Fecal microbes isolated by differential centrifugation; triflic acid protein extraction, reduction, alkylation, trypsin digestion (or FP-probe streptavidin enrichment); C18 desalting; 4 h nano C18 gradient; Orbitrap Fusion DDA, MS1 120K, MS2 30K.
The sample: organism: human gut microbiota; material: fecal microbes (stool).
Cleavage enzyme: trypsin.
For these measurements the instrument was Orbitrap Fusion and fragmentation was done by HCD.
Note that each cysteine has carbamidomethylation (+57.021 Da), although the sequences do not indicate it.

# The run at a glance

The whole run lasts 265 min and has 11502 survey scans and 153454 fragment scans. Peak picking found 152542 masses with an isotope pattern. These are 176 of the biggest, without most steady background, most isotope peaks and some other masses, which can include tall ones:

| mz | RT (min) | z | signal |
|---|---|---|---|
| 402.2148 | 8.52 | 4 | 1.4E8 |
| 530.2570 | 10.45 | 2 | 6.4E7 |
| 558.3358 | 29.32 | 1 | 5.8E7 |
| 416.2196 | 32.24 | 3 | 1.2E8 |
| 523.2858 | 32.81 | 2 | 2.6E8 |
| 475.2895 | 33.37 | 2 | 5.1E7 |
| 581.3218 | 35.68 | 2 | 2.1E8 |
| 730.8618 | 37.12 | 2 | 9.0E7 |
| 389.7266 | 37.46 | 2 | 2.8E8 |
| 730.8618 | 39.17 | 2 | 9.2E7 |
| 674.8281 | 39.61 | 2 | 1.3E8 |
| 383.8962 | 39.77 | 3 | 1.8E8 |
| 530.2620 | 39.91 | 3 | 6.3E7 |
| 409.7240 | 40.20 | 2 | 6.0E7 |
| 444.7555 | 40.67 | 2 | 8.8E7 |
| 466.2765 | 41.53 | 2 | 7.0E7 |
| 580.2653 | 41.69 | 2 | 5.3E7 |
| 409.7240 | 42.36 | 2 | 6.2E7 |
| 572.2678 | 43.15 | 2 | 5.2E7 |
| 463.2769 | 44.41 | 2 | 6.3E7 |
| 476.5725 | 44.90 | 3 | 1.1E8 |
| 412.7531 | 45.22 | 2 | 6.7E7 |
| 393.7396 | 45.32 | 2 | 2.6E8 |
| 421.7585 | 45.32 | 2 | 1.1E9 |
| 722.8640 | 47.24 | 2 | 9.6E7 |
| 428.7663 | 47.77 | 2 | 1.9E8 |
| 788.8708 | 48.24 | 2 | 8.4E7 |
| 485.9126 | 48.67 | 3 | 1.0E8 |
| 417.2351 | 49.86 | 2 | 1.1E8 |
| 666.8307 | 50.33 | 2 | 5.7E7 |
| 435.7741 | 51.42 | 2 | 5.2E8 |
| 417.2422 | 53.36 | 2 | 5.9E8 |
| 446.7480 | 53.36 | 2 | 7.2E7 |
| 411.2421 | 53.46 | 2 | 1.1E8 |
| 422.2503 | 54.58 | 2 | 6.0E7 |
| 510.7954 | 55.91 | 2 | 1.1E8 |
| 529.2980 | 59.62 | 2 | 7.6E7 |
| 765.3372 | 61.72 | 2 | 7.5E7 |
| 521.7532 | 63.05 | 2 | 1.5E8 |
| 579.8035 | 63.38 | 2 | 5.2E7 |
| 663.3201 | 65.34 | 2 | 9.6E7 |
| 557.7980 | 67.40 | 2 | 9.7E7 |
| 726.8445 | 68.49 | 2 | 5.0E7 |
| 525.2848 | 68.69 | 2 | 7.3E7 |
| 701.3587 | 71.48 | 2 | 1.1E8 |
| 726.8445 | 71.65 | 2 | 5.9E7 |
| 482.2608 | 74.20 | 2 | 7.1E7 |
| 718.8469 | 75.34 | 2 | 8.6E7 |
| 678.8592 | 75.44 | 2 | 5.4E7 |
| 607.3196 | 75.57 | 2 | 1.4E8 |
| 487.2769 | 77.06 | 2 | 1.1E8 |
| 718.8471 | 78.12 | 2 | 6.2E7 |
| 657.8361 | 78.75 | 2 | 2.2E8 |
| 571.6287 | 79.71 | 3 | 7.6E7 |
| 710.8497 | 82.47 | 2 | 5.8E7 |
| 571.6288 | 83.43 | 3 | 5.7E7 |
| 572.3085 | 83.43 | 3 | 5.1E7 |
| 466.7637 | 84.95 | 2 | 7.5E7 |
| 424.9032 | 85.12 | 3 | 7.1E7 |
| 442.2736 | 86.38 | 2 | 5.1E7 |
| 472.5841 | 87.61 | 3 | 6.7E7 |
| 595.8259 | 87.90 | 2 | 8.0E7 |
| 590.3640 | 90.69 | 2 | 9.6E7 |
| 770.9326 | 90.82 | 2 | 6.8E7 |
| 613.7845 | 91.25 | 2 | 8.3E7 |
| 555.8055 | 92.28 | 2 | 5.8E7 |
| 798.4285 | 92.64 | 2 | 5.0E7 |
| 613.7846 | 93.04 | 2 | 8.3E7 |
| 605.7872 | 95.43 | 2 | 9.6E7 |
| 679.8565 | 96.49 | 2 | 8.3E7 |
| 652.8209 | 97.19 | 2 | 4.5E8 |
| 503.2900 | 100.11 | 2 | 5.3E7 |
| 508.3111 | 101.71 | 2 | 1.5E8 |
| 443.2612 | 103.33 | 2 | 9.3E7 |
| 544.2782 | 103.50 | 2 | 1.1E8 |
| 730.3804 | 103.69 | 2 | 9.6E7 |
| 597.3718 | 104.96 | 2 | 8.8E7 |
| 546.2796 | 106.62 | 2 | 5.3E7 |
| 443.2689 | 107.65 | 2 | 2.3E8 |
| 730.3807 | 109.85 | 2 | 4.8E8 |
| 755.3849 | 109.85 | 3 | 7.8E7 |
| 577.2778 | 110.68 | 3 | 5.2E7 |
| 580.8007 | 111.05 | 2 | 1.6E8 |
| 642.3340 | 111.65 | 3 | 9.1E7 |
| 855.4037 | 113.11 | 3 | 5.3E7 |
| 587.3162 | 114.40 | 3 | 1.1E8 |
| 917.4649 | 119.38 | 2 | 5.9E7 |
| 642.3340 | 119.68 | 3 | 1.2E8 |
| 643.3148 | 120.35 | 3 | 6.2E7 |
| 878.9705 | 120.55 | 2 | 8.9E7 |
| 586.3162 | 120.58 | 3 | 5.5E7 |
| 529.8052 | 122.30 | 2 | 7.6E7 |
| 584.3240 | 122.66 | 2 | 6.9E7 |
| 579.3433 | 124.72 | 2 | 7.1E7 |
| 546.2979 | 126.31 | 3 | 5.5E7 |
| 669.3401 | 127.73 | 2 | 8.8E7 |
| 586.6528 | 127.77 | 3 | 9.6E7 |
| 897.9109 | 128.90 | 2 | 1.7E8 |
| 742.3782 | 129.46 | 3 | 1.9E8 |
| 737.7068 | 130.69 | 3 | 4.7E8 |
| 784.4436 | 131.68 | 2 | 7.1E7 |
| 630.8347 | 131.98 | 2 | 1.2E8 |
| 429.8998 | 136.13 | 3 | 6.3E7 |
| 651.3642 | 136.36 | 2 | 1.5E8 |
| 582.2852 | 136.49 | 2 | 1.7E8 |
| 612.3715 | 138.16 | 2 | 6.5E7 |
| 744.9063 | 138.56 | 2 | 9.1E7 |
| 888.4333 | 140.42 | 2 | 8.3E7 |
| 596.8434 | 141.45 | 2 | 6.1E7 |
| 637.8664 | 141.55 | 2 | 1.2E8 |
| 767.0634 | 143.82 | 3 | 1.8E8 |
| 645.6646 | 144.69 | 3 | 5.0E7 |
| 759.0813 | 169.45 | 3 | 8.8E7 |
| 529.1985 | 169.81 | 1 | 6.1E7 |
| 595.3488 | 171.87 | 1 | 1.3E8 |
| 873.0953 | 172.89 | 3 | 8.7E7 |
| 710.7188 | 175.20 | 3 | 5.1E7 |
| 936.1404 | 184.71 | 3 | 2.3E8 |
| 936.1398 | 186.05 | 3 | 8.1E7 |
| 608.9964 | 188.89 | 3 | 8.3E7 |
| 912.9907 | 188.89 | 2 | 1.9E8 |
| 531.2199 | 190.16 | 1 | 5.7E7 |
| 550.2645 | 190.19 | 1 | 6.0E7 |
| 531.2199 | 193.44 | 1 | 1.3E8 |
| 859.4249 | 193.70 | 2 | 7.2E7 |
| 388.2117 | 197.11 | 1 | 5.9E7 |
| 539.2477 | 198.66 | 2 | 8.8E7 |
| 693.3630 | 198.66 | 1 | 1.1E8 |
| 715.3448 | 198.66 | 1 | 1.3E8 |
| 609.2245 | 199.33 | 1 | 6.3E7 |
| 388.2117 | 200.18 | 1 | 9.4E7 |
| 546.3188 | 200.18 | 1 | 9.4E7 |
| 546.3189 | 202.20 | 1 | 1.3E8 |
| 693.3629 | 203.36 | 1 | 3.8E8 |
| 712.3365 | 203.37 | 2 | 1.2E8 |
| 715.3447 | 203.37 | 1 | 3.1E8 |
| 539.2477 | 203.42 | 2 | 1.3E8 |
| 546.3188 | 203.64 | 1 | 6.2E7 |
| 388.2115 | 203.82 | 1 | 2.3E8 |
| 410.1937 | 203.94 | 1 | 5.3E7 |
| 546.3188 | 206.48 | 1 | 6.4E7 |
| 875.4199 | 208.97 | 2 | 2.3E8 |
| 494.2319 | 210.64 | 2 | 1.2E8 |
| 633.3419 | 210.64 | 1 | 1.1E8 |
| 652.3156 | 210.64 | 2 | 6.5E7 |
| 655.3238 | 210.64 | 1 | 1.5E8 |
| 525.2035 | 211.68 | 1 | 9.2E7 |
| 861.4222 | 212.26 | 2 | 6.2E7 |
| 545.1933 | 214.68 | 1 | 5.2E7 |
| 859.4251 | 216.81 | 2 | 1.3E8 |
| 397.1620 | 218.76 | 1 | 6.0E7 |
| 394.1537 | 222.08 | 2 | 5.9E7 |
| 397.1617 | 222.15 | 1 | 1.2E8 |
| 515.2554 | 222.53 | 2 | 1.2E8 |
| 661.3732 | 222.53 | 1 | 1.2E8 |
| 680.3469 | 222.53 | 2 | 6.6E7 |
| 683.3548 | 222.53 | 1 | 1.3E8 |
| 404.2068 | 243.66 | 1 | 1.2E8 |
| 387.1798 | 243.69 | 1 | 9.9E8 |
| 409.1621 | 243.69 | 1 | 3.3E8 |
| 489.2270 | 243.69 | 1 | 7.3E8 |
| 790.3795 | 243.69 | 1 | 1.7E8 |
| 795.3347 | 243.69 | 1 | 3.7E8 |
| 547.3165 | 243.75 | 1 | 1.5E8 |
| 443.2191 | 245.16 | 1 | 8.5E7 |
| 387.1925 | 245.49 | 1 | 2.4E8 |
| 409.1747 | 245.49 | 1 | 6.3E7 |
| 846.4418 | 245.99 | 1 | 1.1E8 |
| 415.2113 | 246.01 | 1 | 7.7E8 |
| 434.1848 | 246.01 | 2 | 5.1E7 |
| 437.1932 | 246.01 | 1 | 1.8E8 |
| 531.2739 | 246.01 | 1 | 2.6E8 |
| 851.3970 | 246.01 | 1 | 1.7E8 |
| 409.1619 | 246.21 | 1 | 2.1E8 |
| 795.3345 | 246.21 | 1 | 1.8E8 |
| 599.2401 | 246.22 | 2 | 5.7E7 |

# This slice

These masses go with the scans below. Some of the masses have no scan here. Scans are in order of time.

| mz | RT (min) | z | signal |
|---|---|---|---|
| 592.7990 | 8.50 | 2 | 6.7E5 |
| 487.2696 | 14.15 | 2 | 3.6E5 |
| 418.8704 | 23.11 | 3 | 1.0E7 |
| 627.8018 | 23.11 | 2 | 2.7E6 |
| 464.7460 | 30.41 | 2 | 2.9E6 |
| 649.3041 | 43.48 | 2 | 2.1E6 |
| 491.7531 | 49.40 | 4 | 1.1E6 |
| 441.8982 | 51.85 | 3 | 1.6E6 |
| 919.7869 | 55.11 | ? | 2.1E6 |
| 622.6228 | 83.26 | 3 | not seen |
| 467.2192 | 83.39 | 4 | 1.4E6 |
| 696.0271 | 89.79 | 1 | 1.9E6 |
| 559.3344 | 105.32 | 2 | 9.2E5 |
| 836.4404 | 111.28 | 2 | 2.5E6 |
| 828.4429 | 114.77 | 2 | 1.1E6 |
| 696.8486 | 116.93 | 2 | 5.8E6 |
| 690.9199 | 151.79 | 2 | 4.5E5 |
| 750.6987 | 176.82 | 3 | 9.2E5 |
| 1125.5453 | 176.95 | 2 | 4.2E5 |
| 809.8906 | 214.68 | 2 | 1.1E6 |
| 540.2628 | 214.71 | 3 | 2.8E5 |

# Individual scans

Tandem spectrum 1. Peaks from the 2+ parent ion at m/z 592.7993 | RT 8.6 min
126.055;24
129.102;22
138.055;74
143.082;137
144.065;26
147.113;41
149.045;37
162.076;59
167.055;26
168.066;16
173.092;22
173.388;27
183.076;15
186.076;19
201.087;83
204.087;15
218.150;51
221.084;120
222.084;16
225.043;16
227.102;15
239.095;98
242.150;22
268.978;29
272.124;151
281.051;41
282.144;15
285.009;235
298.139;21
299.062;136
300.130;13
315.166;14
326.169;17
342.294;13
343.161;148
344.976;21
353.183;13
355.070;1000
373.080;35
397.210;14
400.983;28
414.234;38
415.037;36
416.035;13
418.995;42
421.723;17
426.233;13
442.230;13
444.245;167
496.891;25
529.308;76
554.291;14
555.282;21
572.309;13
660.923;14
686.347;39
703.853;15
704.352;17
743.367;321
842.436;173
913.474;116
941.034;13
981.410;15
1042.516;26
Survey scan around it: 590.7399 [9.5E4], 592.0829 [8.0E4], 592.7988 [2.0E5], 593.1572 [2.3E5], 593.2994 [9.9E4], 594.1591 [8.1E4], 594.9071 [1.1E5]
Candidates, best first:
1. AAEAVGNQPEAK, probability 0.99
Identified fragments: 743.367: y7 | 842.436: y8 | 444.245: y4 | 272.124: b3 | 343.161: b4 | 143.082: b2 | 913.474: y9 | 218.150: y2 | 147.113: y1 | 686.347: y6 | 414.234: a5 | 1042.516: y10 | 129.102: y1-H2O | 555.282: y5-NH3 | 298.139: internal PEA | 421.723: y8 2+ | 315.166: a4 | 554.291: y5-H2O | 572.309: y5 | 300.130: internal GNQ | 426.233: y4-H2O | 442.230: b5

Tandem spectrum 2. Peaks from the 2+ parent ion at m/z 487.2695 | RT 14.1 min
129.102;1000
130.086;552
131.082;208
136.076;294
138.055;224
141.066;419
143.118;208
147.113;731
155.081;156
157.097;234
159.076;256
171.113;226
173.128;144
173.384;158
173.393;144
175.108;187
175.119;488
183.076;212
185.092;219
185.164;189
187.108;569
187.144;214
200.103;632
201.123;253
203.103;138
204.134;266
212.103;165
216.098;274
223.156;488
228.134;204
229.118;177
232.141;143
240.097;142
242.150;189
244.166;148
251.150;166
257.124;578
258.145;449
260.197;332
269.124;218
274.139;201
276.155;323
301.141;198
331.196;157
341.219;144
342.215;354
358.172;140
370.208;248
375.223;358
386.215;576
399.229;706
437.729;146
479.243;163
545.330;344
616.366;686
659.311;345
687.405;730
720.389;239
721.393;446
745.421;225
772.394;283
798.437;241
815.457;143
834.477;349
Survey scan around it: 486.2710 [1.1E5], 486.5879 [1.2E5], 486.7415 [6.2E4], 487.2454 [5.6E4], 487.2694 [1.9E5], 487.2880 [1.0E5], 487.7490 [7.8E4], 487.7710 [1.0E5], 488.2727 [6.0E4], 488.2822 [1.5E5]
Candidates, best first:
1. GTQAAGIVEK, probability 0.99
Identified fragments: 129.102: y1-H2O | 147.113: y1 | 687.405: y7 | 399.229: y8-H2O 2+ | 616.366: y6 | 200.103: internal AAG | 130.086: y1-NH3 | 258.145: y2-H2O | 141.066: b2-H2O | 375.223: y3 | 545.330: y5 | 276.155: y2 | 159.076: b2 | 798.437: y8-NH3 | 269.124: b3-H2O | 131.082: a2 | 242.150: internal AGI | 341.219: internal AGIV | 815.457: y8 | 358.172: b4

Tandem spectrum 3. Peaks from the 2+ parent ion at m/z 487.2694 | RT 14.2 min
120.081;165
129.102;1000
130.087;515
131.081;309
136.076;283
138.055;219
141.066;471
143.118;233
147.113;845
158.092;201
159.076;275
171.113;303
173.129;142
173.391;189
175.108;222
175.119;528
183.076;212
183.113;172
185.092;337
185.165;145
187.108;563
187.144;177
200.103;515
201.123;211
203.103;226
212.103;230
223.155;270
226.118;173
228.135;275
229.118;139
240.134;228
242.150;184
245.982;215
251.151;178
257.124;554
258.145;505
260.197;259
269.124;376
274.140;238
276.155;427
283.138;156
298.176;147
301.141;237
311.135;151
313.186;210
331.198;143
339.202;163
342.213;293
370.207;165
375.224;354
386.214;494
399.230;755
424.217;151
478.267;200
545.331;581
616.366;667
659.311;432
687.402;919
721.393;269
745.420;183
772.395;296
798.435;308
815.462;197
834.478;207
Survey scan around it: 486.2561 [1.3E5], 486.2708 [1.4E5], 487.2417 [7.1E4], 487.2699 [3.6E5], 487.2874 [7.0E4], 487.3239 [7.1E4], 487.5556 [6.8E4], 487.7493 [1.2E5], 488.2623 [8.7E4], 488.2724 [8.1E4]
The same precursor as scan 2 and at about the same time. The peaks in common include that scan's b2, y1, y2, y3, y5, y6, y7 and y8.
Candidates, best first:
1. GTQAAGIVEK, probability 0.99
Identified fragments: 129.102: y1-H2O | 687.402: y7 | 147.113: y1 | 399.230: y8-H2O 2+ | 616.366: y6 | 545.331: y5 | 130.087: y1-NH3 | 200.103: internal AAG | 258.145: y2-H2O | 141.066: b2-H2O | 276.155: y2 | 269.124: b3-H2O | 375.224: y3 | 131.081: a2 | 798.435: y8-NH3 | 159.076: b2 | 313.186: internal AAGI | 478.267: p-H2O 2+ | 815.462: y8 | 242.150: internal AGI

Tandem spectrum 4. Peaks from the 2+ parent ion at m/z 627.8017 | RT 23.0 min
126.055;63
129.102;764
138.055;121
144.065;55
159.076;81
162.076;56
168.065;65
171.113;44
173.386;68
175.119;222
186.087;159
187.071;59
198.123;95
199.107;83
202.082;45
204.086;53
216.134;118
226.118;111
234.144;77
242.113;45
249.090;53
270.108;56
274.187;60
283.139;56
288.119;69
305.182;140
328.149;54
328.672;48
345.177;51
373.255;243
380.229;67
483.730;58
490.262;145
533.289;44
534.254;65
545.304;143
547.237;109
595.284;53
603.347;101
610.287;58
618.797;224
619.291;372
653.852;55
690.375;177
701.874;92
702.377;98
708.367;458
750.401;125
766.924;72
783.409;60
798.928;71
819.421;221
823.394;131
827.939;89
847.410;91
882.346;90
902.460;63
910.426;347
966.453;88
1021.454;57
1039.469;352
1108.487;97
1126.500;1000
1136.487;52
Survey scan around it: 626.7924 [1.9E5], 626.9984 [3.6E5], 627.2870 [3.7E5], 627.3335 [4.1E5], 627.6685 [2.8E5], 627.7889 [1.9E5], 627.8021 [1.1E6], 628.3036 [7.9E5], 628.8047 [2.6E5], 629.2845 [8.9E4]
Candidates, best first:
1. KSESDYGDVVR, probability 0.99
Identified fragments: 1126.500: y10 | 708.367: y6 | 619.291: p-NH3 2+ | 1039.469: y9 | 910.426: y8 | 373.255: y3 | 618.797: p-H2O 2+ | 175.119: y1 | 545.304: y5 | 823.394: y7 | 216.134: b2 | 547.237: b5 | 1108.487: y10-H2O | 198.123: b2-H2O | 882.346: b8 | 199.107: b2-NH3 | 274.187: y2 | 1021.454: y9-H2O | 328.149: b3-NH3 | 345.177: b3
Probably co-isolated: DATM[+15.9949]ESLGQASK [z=2] - 187.071: b2 | 234.144: y2 | 288.119: b3 | 305.182: y3 | 490.262: y5 | 603.347: y6 | 690.375: y7 | 819.421: y8 | 966.453: y9

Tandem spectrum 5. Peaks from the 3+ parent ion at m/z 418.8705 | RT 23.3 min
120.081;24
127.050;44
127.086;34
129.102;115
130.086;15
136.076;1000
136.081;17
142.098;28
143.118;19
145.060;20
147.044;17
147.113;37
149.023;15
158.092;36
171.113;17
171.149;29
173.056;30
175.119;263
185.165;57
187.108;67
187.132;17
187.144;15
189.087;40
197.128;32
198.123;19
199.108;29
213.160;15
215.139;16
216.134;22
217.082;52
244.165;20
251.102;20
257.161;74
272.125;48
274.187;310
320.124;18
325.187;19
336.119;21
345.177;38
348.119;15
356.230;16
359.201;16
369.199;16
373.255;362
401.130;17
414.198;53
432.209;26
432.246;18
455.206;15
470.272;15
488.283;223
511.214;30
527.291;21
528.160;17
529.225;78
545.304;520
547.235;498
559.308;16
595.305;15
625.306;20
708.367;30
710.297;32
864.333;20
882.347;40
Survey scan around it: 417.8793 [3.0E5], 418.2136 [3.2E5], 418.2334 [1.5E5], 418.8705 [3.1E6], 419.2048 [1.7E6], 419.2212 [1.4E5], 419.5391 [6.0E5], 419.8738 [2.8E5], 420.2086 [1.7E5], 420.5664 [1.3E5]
Same neutral mass as scan 4, in a different charge state and at about the same time. Recurring here: scan 4's b3, b5, b8, y1, y2, y3, y5 and y6.
Candidates, best first:
1. KSESDYGDVVR, probability 0.99
Identified fragments: 136.076: imm(Y) | 545.304: y5 | 547.235: b5 | 373.255: y3 | 274.187: y2 | 175.119: y1 | 488.283: y4 | 529.225: b5-H2O | 257.161: y2-NH3 | 414.198: b4-H2O | 217.082: internal SE | 272.125: internal GDV | 189.087: internal SE-CO | 882.347: b8 | 345.177: b3 | 158.092: y1-NH3 | 710.297: b6 | 708.367: y6 | 173.056: internal GD | 199.108: b2-NH3 | 432.209: b4 | 216.134: b2 | 527.291: y5-H2O | 336.119: internal DYG | 864.333: b8-H2O | 145.060: internal GD-CO | 198.123: b2-H2O | 187.132: y3 2+ | 356.230: y3-NH3 | 470.272: y4-H2O

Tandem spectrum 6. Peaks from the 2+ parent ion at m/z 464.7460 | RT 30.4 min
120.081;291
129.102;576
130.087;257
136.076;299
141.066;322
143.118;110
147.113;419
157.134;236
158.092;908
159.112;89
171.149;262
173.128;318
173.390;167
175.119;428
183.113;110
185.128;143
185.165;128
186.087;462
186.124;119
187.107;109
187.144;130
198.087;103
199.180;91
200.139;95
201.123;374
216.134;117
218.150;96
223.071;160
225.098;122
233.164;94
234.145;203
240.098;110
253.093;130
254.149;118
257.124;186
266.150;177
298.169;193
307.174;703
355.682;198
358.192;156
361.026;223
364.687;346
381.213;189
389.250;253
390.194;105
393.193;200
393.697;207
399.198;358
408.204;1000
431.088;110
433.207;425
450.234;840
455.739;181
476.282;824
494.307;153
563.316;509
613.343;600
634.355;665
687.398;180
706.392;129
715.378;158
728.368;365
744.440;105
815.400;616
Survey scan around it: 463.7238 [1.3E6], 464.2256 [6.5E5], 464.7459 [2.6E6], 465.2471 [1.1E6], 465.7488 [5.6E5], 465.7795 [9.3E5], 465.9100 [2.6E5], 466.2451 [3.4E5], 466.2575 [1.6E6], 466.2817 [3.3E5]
Candidates, best first:
1. ISDHSITR, probability 0.99
Identified fragments: 408.204: y7 2+ | 158.092: y1-NH3 | 476.282: y4 | 307.174: y5 2+ | 815.400: y7 | 613.343: y5 | 175.119: y1 | 201.123: b2 | 728.368: y6 | 399.198: y7-H2O 2+ | 364.687: y6 2+ | 173.128: a2 | 389.250: y3 | 355.682: y6-H2O 2+ | 298.169: y5-H2O 2+ | 455.739: p-H2O 2+ | 253.093: internal DH | 225.098: internal HS | 183.113: b2-H2O

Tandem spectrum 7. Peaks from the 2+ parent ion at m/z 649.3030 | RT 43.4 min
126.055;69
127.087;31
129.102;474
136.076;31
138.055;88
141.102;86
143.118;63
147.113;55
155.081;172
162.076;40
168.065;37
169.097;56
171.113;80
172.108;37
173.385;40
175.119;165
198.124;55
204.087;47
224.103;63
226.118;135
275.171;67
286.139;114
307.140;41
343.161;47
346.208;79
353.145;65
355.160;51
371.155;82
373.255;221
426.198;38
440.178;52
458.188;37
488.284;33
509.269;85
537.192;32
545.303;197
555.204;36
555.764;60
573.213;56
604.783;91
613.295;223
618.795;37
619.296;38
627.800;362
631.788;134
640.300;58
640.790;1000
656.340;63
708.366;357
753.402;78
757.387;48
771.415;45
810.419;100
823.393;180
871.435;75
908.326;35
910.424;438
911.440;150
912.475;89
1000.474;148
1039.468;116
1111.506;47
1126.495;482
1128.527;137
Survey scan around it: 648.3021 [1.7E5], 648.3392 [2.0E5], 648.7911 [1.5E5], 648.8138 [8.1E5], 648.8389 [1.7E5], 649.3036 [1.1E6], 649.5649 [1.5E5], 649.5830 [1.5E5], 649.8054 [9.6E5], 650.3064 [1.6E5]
Against scan 5, this peptide measures about 43.00 Da heavier. The peaks in common include that scan's y1, y3, y4, y5 and y6.
Candidates, best first:
1. [+43.0058]-KSESDYGDVVR, probability 0.90
Identified fragments: 640.790: p-NH3 2+ | 1126.495: y10 | 910.424: y8 | 708.366: y6 | 373.255: y3 | 545.303: y5 | 823.393: y7 | 175.119: y1 | 1039.468: y9 | 371.155: b3-NH3 | 640.300: p-H2O 2+ | 573.213: b5-NH3 | 172.108: b1 | 458.188: b4-NH3 | 908.326: b8-NH3 | 488.284: y4 | 136.076: imm(Y)

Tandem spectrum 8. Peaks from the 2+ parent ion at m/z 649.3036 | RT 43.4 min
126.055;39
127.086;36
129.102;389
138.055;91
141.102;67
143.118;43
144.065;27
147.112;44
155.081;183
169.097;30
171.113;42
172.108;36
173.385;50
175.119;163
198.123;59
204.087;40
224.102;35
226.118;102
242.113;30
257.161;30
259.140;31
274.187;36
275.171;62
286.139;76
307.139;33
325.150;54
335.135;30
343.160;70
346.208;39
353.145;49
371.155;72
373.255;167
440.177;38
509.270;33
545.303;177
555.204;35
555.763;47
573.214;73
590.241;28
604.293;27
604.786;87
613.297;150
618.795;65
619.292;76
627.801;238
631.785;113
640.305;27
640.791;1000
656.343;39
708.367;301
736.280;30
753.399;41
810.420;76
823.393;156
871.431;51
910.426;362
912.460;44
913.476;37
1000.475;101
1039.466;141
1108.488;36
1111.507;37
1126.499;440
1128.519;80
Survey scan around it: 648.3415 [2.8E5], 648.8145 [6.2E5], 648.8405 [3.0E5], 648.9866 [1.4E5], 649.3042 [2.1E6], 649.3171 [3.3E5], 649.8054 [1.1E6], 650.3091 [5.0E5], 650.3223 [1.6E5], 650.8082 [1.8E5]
Same precursor as scan 7 and at about the same time. Recurring here: scan 7's y1, y3, y5, y6, y7, y8, y9 and y10.
Candidates, best first:
1. [+43.0058]-KSESDYGDVVR, probability 0.90
Identified fragments: 640.791: p-NH3 2+ | 1126.499: y10 | 910.426: y8 | 708.367: y6 | 545.303: y5 | 373.255: y3 | 175.119: y1 | 823.393: y7 | 1039.466: y9 | 573.214: b5-NH3 | 371.155: b3-NH3 | 274.187: y2 | 1108.488: y10-H2O | 172.108: b1 | 259.140: b2 | 257.161: y2-NH3 | 242.113: b2-NH3 | 736.280: b6-NH3 | 590.241: b5 | 640.305: p-H2O 2+

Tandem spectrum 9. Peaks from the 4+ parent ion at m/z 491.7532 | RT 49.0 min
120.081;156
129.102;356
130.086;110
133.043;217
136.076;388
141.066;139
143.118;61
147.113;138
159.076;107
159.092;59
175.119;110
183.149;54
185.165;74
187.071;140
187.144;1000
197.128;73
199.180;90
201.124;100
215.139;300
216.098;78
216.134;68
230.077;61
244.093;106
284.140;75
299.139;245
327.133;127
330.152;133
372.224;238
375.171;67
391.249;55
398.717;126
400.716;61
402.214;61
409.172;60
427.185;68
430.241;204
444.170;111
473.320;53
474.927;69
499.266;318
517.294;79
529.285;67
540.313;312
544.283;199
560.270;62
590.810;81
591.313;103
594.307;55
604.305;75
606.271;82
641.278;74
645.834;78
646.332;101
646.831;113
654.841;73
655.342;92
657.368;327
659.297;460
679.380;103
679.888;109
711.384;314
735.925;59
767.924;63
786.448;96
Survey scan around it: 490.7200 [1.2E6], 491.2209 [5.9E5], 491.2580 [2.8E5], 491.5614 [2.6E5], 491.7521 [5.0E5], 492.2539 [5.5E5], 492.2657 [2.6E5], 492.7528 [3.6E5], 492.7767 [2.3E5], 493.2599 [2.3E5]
Candidates, best first:
1. ADNEILQM[+15.9949]HDLKPAPGAK, probability 0.99
Identified fragments: 129.102: y1-H2O | 711.384: y13 2+ | 540.313: y6 | 372.224: y4 | 187.071: b2 | 147.113: y1 | 646.831: y12-NH3 2+ iso1 | 130.086: y1-NH3 | 159.076: a2 | 591.313: y11 2+ iso1 | 679.380: y13-CH4SO 2+ | 646.332: y12-NH3 2+ | 201.124: y2-NH3 | 655.342: y12 2+ iso1 | 590.810: y11 2+ | 517.294: y10 2+ | 645.834: y12-H2O 2+ | 654.841: y12 2+ | 767.924: y14 2+ | 735.925: y14-CH4SO 2+ | 391.249: y8 2+

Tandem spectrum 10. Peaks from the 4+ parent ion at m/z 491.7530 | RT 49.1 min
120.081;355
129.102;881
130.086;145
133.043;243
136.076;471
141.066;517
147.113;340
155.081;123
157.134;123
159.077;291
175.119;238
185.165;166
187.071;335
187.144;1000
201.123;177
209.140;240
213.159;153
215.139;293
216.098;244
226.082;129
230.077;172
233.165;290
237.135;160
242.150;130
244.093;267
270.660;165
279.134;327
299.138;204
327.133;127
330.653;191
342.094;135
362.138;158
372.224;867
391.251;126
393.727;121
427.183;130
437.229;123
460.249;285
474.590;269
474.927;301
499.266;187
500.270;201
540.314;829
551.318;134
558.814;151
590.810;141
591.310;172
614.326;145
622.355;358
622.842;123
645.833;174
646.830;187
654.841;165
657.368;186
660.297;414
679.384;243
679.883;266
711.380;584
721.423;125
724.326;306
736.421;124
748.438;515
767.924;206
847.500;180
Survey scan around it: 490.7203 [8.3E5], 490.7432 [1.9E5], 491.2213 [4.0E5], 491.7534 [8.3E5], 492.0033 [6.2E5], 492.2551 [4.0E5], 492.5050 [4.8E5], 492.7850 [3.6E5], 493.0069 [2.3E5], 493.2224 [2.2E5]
Same precursor as scan 9 and at about the same time. The peaks in common include that scan's y1, y4, y6, y8 2+, y11 2+, y12 2+, y13 2+ and y14 2+.
Candidates, best first:
1. ADNEILQM[+15.9949]HDLKPAPGAK, probability 0.99
Identified fragments: 129.102: y1-H2O | 372.224: y4 | 540.314: y6 | 711.380: y13 2+ | 147.113: y1 | 187.071: b2 | 474.927: y13 3+ iso1 | 159.077: a2 | 474.590: y13 3+ | 679.883: y13-CH4SO 2+ iso1 | 679.384: y13-CH4SO 2+ | 767.924: y14 2+ | 201.123: y2-NH3 | 645.833: y12-H2O 2+ | 591.310: y11 2+ iso1 | 270.660: y6 2+ | 654.841: y12 2+ | 558.814: y11-CH4SO 2+ | 130.086: y1-NH3 | 590.810: y11 2+ | 391.251: y8 2+ | 622.842: y12-CH4SO 2+

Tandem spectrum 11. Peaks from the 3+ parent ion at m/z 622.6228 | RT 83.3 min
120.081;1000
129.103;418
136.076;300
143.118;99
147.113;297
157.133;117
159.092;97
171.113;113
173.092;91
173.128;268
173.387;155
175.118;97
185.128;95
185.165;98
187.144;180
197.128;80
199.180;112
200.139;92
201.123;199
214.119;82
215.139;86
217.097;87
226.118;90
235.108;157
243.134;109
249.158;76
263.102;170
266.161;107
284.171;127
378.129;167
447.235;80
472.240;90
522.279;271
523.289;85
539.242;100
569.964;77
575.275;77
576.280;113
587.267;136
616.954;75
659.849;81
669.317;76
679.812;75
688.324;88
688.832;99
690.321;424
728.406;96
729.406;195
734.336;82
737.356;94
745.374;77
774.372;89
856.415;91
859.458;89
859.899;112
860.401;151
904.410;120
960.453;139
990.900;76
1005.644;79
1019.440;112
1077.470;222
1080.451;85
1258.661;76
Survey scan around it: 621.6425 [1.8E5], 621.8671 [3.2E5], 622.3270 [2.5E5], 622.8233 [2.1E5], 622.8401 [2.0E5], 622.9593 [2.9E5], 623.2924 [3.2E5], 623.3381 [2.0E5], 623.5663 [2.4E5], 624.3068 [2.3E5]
Candidates, best first:
1. FDDIKDIDDVNEYHK, probability 0.99
Identified fragments: 120.081: imm(F) | 690.321: y5 | 129.103: y1-H2O | 136.076: imm(Y) | 147.113: y1 | 1077.470: b9 | 263.102: b2 | 378.129: b3 | 235.108: a2 | 860.401: y14 2+ iso1 | 284.171: y2 | 904.410: y7 | 576.280: y4 | 1019.440: y8 | 859.899: y14 2+ | 266.161: y2-H2O | 539.242: b9 2+ | 472.240: internal DDIK | 688.324: y11 2+ | 214.119: internal VN | 734.336: b6 | 447.235: y3 | 616.954: p-NH3 3+ | 679.812: y11-NH3 2+

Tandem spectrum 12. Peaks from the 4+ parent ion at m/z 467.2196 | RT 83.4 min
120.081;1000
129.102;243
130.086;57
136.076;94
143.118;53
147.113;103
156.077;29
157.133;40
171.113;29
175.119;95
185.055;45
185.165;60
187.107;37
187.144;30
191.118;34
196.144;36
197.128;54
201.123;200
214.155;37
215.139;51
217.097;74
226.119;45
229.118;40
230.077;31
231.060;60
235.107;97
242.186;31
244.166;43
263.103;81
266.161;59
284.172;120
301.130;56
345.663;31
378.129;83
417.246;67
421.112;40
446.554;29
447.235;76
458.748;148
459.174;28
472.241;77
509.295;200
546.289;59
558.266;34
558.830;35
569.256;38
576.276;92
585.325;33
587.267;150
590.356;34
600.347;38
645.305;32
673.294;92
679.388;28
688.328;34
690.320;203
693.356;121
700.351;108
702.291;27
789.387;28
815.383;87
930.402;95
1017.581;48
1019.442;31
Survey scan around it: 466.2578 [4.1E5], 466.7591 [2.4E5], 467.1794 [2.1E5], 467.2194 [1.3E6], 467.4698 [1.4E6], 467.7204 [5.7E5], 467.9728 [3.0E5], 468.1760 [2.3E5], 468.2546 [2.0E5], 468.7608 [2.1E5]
The same neutral mass as scan 11, in a different charge state and at about the same time. Recurring here: that scan's b3, y1, y2, y3, y4, y5, y8 and y11 2+.
Candidates, best first:
1. FDDIKDIDDVNEYHK, probability 0.99
Identified fragments: 120.081: imm(F) | 129.102: y1-H2O | 690.320: y5 | 201.123: internal DI-CO | 284.172: y2 | 147.113: y1 | 235.107: a2 | 136.076: imm(Y) | 673.294: y5-NH3 | 576.276: y4 | 378.129: b3 | 263.103: b2 | 472.241: internal DDIK | 447.235: y3 | 231.060: internal DD | 266.161: y2-H2O | 130.086: y1-NH3 | 301.130: internal YH | 229.118: internal DI | 558.266: y4-H2O | 688.328: y11 2+ | 345.663: y5 2+ | 242.186: internal IK | 1019.442: y8 | 789.387: y6 | 459.174: internal DIDD

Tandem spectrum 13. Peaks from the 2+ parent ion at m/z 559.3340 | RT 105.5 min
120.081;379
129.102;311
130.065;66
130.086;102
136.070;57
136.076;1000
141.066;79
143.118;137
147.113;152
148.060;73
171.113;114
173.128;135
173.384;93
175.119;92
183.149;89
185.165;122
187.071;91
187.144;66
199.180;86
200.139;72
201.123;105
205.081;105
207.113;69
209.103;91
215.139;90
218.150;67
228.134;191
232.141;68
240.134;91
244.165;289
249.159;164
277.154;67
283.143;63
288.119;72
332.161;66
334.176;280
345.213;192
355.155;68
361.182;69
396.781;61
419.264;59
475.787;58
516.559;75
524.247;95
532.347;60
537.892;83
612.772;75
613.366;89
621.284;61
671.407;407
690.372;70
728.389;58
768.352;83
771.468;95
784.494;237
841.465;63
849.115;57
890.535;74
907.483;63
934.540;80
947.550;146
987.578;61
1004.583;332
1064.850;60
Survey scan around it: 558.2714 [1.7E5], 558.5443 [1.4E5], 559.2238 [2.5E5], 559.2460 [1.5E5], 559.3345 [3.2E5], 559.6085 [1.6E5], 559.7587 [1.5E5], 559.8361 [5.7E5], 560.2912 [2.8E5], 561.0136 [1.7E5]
Candidates, best first:
1. LGYLLNVTPK, probability 0.99
Identified fragments: 136.076: imm(Y) | 671.407: y6 | 1004.583: y9 | 129.102: y1-H2O | 244.165: y2 | 334.176: b3 | 784.494: y7 | 345.213: y3 | 228.134: internal LN | 249.159: internal YL-CO | 147.113: y1 | 947.550: y8 | 143.118: a2 | 173.128: internal VT-CO | 171.113: b2 | 201.123: internal VT | 130.086: y1-NH3 | 200.139: internal LN-CO | 277.154: internal YL

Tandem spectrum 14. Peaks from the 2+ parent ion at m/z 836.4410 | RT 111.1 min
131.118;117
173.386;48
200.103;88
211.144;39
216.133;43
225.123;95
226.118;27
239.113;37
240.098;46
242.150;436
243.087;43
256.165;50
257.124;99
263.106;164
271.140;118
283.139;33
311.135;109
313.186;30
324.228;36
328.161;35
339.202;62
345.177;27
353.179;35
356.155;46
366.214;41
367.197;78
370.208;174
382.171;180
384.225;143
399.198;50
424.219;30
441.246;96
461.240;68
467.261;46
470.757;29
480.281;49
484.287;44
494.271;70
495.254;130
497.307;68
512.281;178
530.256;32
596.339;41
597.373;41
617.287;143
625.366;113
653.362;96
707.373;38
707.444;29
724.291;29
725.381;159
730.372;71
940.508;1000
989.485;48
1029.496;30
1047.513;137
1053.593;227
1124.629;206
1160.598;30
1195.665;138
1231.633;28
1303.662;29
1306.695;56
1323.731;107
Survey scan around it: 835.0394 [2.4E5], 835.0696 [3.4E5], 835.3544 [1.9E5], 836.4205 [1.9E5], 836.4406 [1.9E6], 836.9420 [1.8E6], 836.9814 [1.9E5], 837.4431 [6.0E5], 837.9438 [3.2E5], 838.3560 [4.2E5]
Candidates, best first: no reliable match

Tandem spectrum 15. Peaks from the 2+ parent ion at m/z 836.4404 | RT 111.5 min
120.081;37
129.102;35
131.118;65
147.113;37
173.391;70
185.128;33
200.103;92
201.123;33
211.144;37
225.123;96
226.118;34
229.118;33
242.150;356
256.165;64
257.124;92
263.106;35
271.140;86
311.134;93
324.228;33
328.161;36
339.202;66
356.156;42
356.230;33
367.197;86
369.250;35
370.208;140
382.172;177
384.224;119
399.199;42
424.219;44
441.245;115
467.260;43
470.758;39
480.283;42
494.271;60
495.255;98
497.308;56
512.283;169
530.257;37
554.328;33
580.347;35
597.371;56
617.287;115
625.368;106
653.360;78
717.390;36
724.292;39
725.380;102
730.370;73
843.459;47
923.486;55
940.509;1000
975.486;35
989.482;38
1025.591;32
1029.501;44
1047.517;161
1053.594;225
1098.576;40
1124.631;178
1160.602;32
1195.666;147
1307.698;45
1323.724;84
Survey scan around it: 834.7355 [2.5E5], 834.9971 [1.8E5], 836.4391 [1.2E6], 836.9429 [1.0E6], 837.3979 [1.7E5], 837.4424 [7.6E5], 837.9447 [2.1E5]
Candidates, best first: unknown

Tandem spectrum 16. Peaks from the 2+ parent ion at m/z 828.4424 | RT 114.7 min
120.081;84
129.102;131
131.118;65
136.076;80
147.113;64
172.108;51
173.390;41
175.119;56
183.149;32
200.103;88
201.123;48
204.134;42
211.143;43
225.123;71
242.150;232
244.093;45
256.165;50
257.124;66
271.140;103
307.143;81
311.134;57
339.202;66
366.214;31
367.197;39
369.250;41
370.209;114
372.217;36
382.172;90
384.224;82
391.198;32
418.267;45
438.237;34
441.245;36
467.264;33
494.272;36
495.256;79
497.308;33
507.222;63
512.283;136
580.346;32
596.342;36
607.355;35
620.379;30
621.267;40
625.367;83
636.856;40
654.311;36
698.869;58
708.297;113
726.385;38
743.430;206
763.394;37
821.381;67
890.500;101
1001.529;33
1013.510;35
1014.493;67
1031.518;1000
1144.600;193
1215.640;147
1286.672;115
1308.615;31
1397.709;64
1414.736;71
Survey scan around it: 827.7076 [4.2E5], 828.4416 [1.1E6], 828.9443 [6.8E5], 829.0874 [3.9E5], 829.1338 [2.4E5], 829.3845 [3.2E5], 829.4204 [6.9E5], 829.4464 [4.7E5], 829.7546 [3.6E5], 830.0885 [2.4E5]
Candidates, best first:
1. LQQAALPLLSNAECK, probability 0.99
Identified fragments: 1031.518: y9 | 242.150: b2 | 1144.600: y10 | 1215.640: y11 | 512.283: b5 | 129.102: y1-H2O | 1286.672: y12 | 370.209: b3 | 708.297: y6 | 271.140: internal QAA | 200.103: internal QA | 625.367: b6 | 384.224: internal QAAL | 307.143: y2 | 495.256: b5-NH3 | 1414.736: y13 | 225.123: b2-NH3 | 1014.493: y9-NH3 | 821.381: y7 | 257.124: internal QQ | 147.113: y1 | 1397.709: y13-NH3 | 507.222: y4 | 698.869: y13-H2O 2+ | 172.108: internal QA-CO | 256.165: internal AAL | 201.123: internal LS | 211.143: internal LP | 621.267: y5 | 763.394: y14-NH3 2+ | 596.342: internal PLLSNA | 494.272: b5-H2O | 441.245: b4 | 607.355: b6-H2O | 1013.510: y9-H2O | 183.149: internal LP-CO

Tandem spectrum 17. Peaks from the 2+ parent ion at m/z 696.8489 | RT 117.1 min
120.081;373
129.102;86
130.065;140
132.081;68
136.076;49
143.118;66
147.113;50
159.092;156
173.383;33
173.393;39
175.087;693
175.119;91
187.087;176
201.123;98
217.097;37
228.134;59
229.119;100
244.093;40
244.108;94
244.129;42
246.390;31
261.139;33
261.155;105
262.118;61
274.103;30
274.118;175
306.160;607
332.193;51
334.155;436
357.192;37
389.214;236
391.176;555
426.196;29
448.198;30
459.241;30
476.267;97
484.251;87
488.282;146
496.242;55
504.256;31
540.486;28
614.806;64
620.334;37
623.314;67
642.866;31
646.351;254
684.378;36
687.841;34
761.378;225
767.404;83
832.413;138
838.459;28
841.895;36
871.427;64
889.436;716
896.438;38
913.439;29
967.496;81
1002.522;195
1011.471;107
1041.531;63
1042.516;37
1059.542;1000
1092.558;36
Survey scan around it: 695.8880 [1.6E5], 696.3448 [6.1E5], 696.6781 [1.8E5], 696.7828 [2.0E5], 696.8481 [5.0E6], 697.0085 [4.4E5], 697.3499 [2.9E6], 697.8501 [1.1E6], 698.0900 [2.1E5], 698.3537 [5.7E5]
Candidates, best first:
1. FWGLGADGTVGANK, probability 0.99
Identified fragments: 1059.542: y12 | 889.436: y10 | 306.160: a2 | 391.176: b3 | 334.155: b2 | 120.081: imm(F) | 646.351: y7 | 389.214: y4 | 761.378: y8 | 1002.522: y11 | 159.092: imm(W) | 488.282: y5 | 832.413: y9 | 261.155: y2 | 201.123: internal TV | 476.267: a4 | 244.108: internal WG | 129.102: y1-H2O | 623.314: y13 2+ | 871.427: y10-H2O | 614.806: y13-NH3 2+ | 1041.531: y12-H2O | 228.134: internal GLG | 332.193: y3 | 147.113: y1 | 244.129: y2-NH3 | 244.093: internal GAD | 357.192: internal WGL | 1042.516: y12-NH3 | 687.841: p-H2O 2+ | 504.256: b4 | 274.103: internal DGT

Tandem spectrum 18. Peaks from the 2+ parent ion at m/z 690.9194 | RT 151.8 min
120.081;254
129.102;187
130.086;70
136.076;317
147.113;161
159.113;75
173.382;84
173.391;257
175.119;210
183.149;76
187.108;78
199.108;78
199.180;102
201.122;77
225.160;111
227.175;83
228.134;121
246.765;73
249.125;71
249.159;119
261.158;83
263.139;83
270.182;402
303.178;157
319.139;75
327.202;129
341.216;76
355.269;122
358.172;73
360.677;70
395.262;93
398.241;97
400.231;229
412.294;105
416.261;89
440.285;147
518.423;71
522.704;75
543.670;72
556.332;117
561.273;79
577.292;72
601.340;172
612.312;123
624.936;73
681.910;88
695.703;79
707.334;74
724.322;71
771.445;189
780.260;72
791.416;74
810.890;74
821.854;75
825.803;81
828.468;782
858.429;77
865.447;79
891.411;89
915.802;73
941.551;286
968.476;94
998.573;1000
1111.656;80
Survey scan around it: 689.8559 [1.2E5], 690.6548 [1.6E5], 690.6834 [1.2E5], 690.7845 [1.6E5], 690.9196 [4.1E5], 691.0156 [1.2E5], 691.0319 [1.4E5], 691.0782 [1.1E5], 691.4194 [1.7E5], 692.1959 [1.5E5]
Candidates, best first:
1. VGIIGLGGLGQIGAR, probability 0.99
Identified fragments: 998.573: y11 | 828.468: y9 | 270.182: b3 | 941.551: y10 | 175.119: y1 | 771.445: y8 | 129.102: a2 | 601.340: y6 | 303.178: y3 | 440.285: b5 | 228.134: internal GLG | 556.332: y12 2+ | 412.294: a5 | 199.180: internal II-CO | 416.261: y4 | 681.910: p-H2O 2+ | 227.175: internal II | 1111.656: y12 | 341.216: internal GIIG

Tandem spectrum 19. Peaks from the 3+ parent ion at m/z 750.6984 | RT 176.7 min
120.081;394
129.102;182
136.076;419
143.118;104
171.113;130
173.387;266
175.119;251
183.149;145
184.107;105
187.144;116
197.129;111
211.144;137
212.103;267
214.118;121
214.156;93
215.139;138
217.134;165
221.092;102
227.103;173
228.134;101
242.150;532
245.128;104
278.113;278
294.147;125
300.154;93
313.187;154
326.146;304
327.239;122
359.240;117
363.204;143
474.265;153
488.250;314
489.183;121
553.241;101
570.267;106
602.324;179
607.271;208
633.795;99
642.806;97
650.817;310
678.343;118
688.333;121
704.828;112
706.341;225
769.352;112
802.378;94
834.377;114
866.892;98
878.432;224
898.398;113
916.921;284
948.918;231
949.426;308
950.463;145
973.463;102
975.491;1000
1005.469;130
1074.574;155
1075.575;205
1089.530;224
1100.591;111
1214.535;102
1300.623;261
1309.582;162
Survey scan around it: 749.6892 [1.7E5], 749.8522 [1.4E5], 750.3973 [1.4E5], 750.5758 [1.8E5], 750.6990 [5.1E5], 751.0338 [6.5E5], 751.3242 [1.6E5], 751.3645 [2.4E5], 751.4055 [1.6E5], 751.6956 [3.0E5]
Candidates, best first:
1. YGGLTDVPFPNNPEFQDLAR, probability 0.99
Identified fragments: 975.491: y8 | 136.076: imm(Y) | 120.081: imm(F) | 488.250: y8 2+ | 650.817: y11 2+ | 326.146: internal PNN | 278.113: b3 | 212.103: internal PN | 1300.623: y11 | 175.119: y1 | 706.341: b7 | 1089.530: y9 | 878.432: y7 | 607.271: b6 | 602.324: y5 | 227.103: internal PE | 217.134: internal PF-CO | 474.265: y4 | 950.463: b9 | 215.139: internal LT | 171.113: internal GL | 688.333: b7-H2O | 678.343: a7 | 359.240: y3 | 187.144: internal LT-CO | 197.129: internal VP | 570.267: internal PFPNN | 184.107: internal PN-CO | 245.128: internal PF | 143.118: internal GL-CO | 221.092: b2 | 228.134: internal GGL | 300.154: internal DLA

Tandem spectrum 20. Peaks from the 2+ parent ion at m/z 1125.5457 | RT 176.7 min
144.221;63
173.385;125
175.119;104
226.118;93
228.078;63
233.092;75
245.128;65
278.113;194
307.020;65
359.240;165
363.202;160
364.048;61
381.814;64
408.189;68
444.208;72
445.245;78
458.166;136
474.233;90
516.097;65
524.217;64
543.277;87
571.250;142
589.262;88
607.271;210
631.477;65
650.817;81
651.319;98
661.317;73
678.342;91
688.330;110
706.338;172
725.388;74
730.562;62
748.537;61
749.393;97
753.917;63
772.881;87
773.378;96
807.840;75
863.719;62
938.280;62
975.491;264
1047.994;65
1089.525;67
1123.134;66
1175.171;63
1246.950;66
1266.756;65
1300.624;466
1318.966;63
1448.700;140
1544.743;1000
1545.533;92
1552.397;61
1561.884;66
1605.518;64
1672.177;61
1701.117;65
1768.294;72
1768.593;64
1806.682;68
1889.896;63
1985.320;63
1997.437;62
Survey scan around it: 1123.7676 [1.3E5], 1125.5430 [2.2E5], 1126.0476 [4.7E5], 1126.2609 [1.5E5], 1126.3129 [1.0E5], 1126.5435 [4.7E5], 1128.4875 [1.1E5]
The same neutral mass as scan 19, at another charge and at about the same time. Shared peaks include scan 19's b6, b7, y1, y3, y8, y9, y11 and y11 2+.
Candidates, best first:
1. YGGLTDVPFPNNPEFQDLAR, probability 0.90
Identified fragments: 1544.743: y13 | 1300.624: y11 | 975.491: y8 | 607.271: b6 | 278.113: b3 | 706.338: b7 | 359.240: y3 | 688.330: b7-H2O | 175.119: y1 | 651.319: y11 2+ iso1 | 749.393: y6 | 773.378: y13 2+ iso1 | 678.342: a7 | 474.233: b5-H2O | 589.262: b6-H2O | 772.881: y13 2+ | 650.817: y11 2+ | 1089.525: y9 | 245.128: internal PF

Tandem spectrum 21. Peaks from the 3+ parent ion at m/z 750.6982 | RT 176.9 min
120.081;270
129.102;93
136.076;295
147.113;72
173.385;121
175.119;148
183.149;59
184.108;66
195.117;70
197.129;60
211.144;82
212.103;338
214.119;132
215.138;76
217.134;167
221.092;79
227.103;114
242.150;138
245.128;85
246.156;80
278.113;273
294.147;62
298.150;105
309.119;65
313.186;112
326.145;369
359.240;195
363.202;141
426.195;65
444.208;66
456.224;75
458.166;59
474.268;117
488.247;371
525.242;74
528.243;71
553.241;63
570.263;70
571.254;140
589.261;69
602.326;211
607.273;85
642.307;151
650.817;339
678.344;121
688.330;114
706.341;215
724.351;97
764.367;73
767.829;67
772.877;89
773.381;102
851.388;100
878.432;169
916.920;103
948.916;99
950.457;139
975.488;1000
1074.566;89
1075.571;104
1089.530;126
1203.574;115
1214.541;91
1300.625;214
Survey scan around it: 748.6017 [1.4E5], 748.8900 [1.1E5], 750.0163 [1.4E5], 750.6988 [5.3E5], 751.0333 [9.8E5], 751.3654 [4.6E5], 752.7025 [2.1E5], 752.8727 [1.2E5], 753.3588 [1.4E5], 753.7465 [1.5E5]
Same precursor as scan 19 and at about the same time. The peaks in common include that scan's y4, y5, y7, y8, y8 2+, y9, y11 and y11 2+.
Candidates, best first:
1. YGGLTDVPFPNNPEFQDLAR, probability 0.99
Identified fragments: 975.488: y8 | 488.247: y8 2+ | 326.145: internal PNN | 650.817: y11 2+ | 212.103: internal PN | 136.076: imm(Y) | 278.113: b3 | 120.081: imm(F) | 706.341: b7 | 1300.625: y11 | 602.326: y5 | 359.240: y3 | 878.432: y7 | 217.134: internal PF-CO | 642.307: y11-NH3 2+ | 175.119: y1 | 950.457: b9 | 1089.530: y9 | 678.344: a7 | 474.268: y4 | 1203.574: y10 | 688.330: b7-H2O | 227.103: internal PE | 773.381: y13 2+ iso1 | 724.351: y12 2+ | 772.877: y13 2+ | 245.128: internal PF | 607.273: b6 | 246.156: y2 | 221.092: b2 | 215.138: internal LT | 456.224: internal PFPN | 764.367: y13-NH3 2+ | 570.263: internal PFPNN | 589.261: b6-H2O | 184.108: internal PN-CO | 197.129: internal VP

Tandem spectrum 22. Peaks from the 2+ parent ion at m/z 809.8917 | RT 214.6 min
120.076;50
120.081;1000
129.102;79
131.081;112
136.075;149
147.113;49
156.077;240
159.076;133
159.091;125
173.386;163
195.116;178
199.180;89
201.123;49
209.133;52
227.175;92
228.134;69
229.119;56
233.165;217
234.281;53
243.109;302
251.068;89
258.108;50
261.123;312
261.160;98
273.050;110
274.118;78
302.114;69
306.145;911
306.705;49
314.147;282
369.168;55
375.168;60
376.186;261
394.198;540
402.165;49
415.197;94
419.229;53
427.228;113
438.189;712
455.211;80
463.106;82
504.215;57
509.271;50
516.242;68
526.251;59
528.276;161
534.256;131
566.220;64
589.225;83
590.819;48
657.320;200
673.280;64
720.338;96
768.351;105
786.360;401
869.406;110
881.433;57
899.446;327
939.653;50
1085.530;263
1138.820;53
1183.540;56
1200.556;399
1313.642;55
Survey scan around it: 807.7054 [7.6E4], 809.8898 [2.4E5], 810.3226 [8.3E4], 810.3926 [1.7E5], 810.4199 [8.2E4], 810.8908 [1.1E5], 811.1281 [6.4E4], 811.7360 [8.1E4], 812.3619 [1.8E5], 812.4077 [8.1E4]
Candidates, best first:
1. SAFIDWIEETIASH, probability 0.99
Identified fragments: 120.081: imm(F) | 306.145: b3 | 786.360: y7 | 1200.556: y10 | 899.446: y8 | 243.109: y2 | 314.147: y3 | 1085.530: y9 | 376.186: internal FID | 156.077: y1 | 233.165: internal FI-CO | 657.320: y6 | 528.276: y5 | 159.076: b2 | 534.256: b5 | 159.091: imm(W) | 427.228: y4 | 131.081: a2 | 768.351: y7-H2O | 261.160: internal FI | 720.338: b6 | 415.197: internal IDW | 274.118: internal DW-CO | 302.114: internal DW | 516.242: b5-H2O | 881.433: y8-H2O | 229.119: internal ID | 1313.642: y11 | 419.229: b4 | 201.123: internal ID-CO

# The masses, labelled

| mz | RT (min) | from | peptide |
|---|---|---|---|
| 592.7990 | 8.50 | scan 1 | AAEAVGNQPEAK |
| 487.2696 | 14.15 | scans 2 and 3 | GTQAAGIVEK |
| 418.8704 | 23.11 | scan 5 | KSESDYGDVVR |
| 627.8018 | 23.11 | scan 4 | KSESDYGDVVR |
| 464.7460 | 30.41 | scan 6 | ISDHSITR |
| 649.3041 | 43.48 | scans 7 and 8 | [+43.0058]-KSESDYGDVVR |
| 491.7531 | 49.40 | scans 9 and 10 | ADNEILQM[+15.9949]HDLKPAPGAK |
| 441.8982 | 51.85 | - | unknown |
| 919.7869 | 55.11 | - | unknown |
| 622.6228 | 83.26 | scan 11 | FDDIKDIDDVNEYHK |
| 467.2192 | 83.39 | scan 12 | FDDIKDIDDVNEYHK |
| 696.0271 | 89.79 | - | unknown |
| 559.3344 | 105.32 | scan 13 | LGYLLNVTPK |
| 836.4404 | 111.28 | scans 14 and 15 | unknown |
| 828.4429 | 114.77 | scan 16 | LQQAALPLLSNAECK |
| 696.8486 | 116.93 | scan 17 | FWGLGADGTVGANK |
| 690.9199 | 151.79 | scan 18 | VGIIGLGGLGQIGAR |
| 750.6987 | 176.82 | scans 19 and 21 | YGGLTDVPFPNNPEFQDLAR |
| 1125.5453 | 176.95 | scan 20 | YGGLTDVPFPNNPEFQDLAR |
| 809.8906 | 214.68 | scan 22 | SAFIDWIEETIASH |
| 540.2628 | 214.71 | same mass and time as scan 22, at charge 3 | SAFIDWIEETIASH |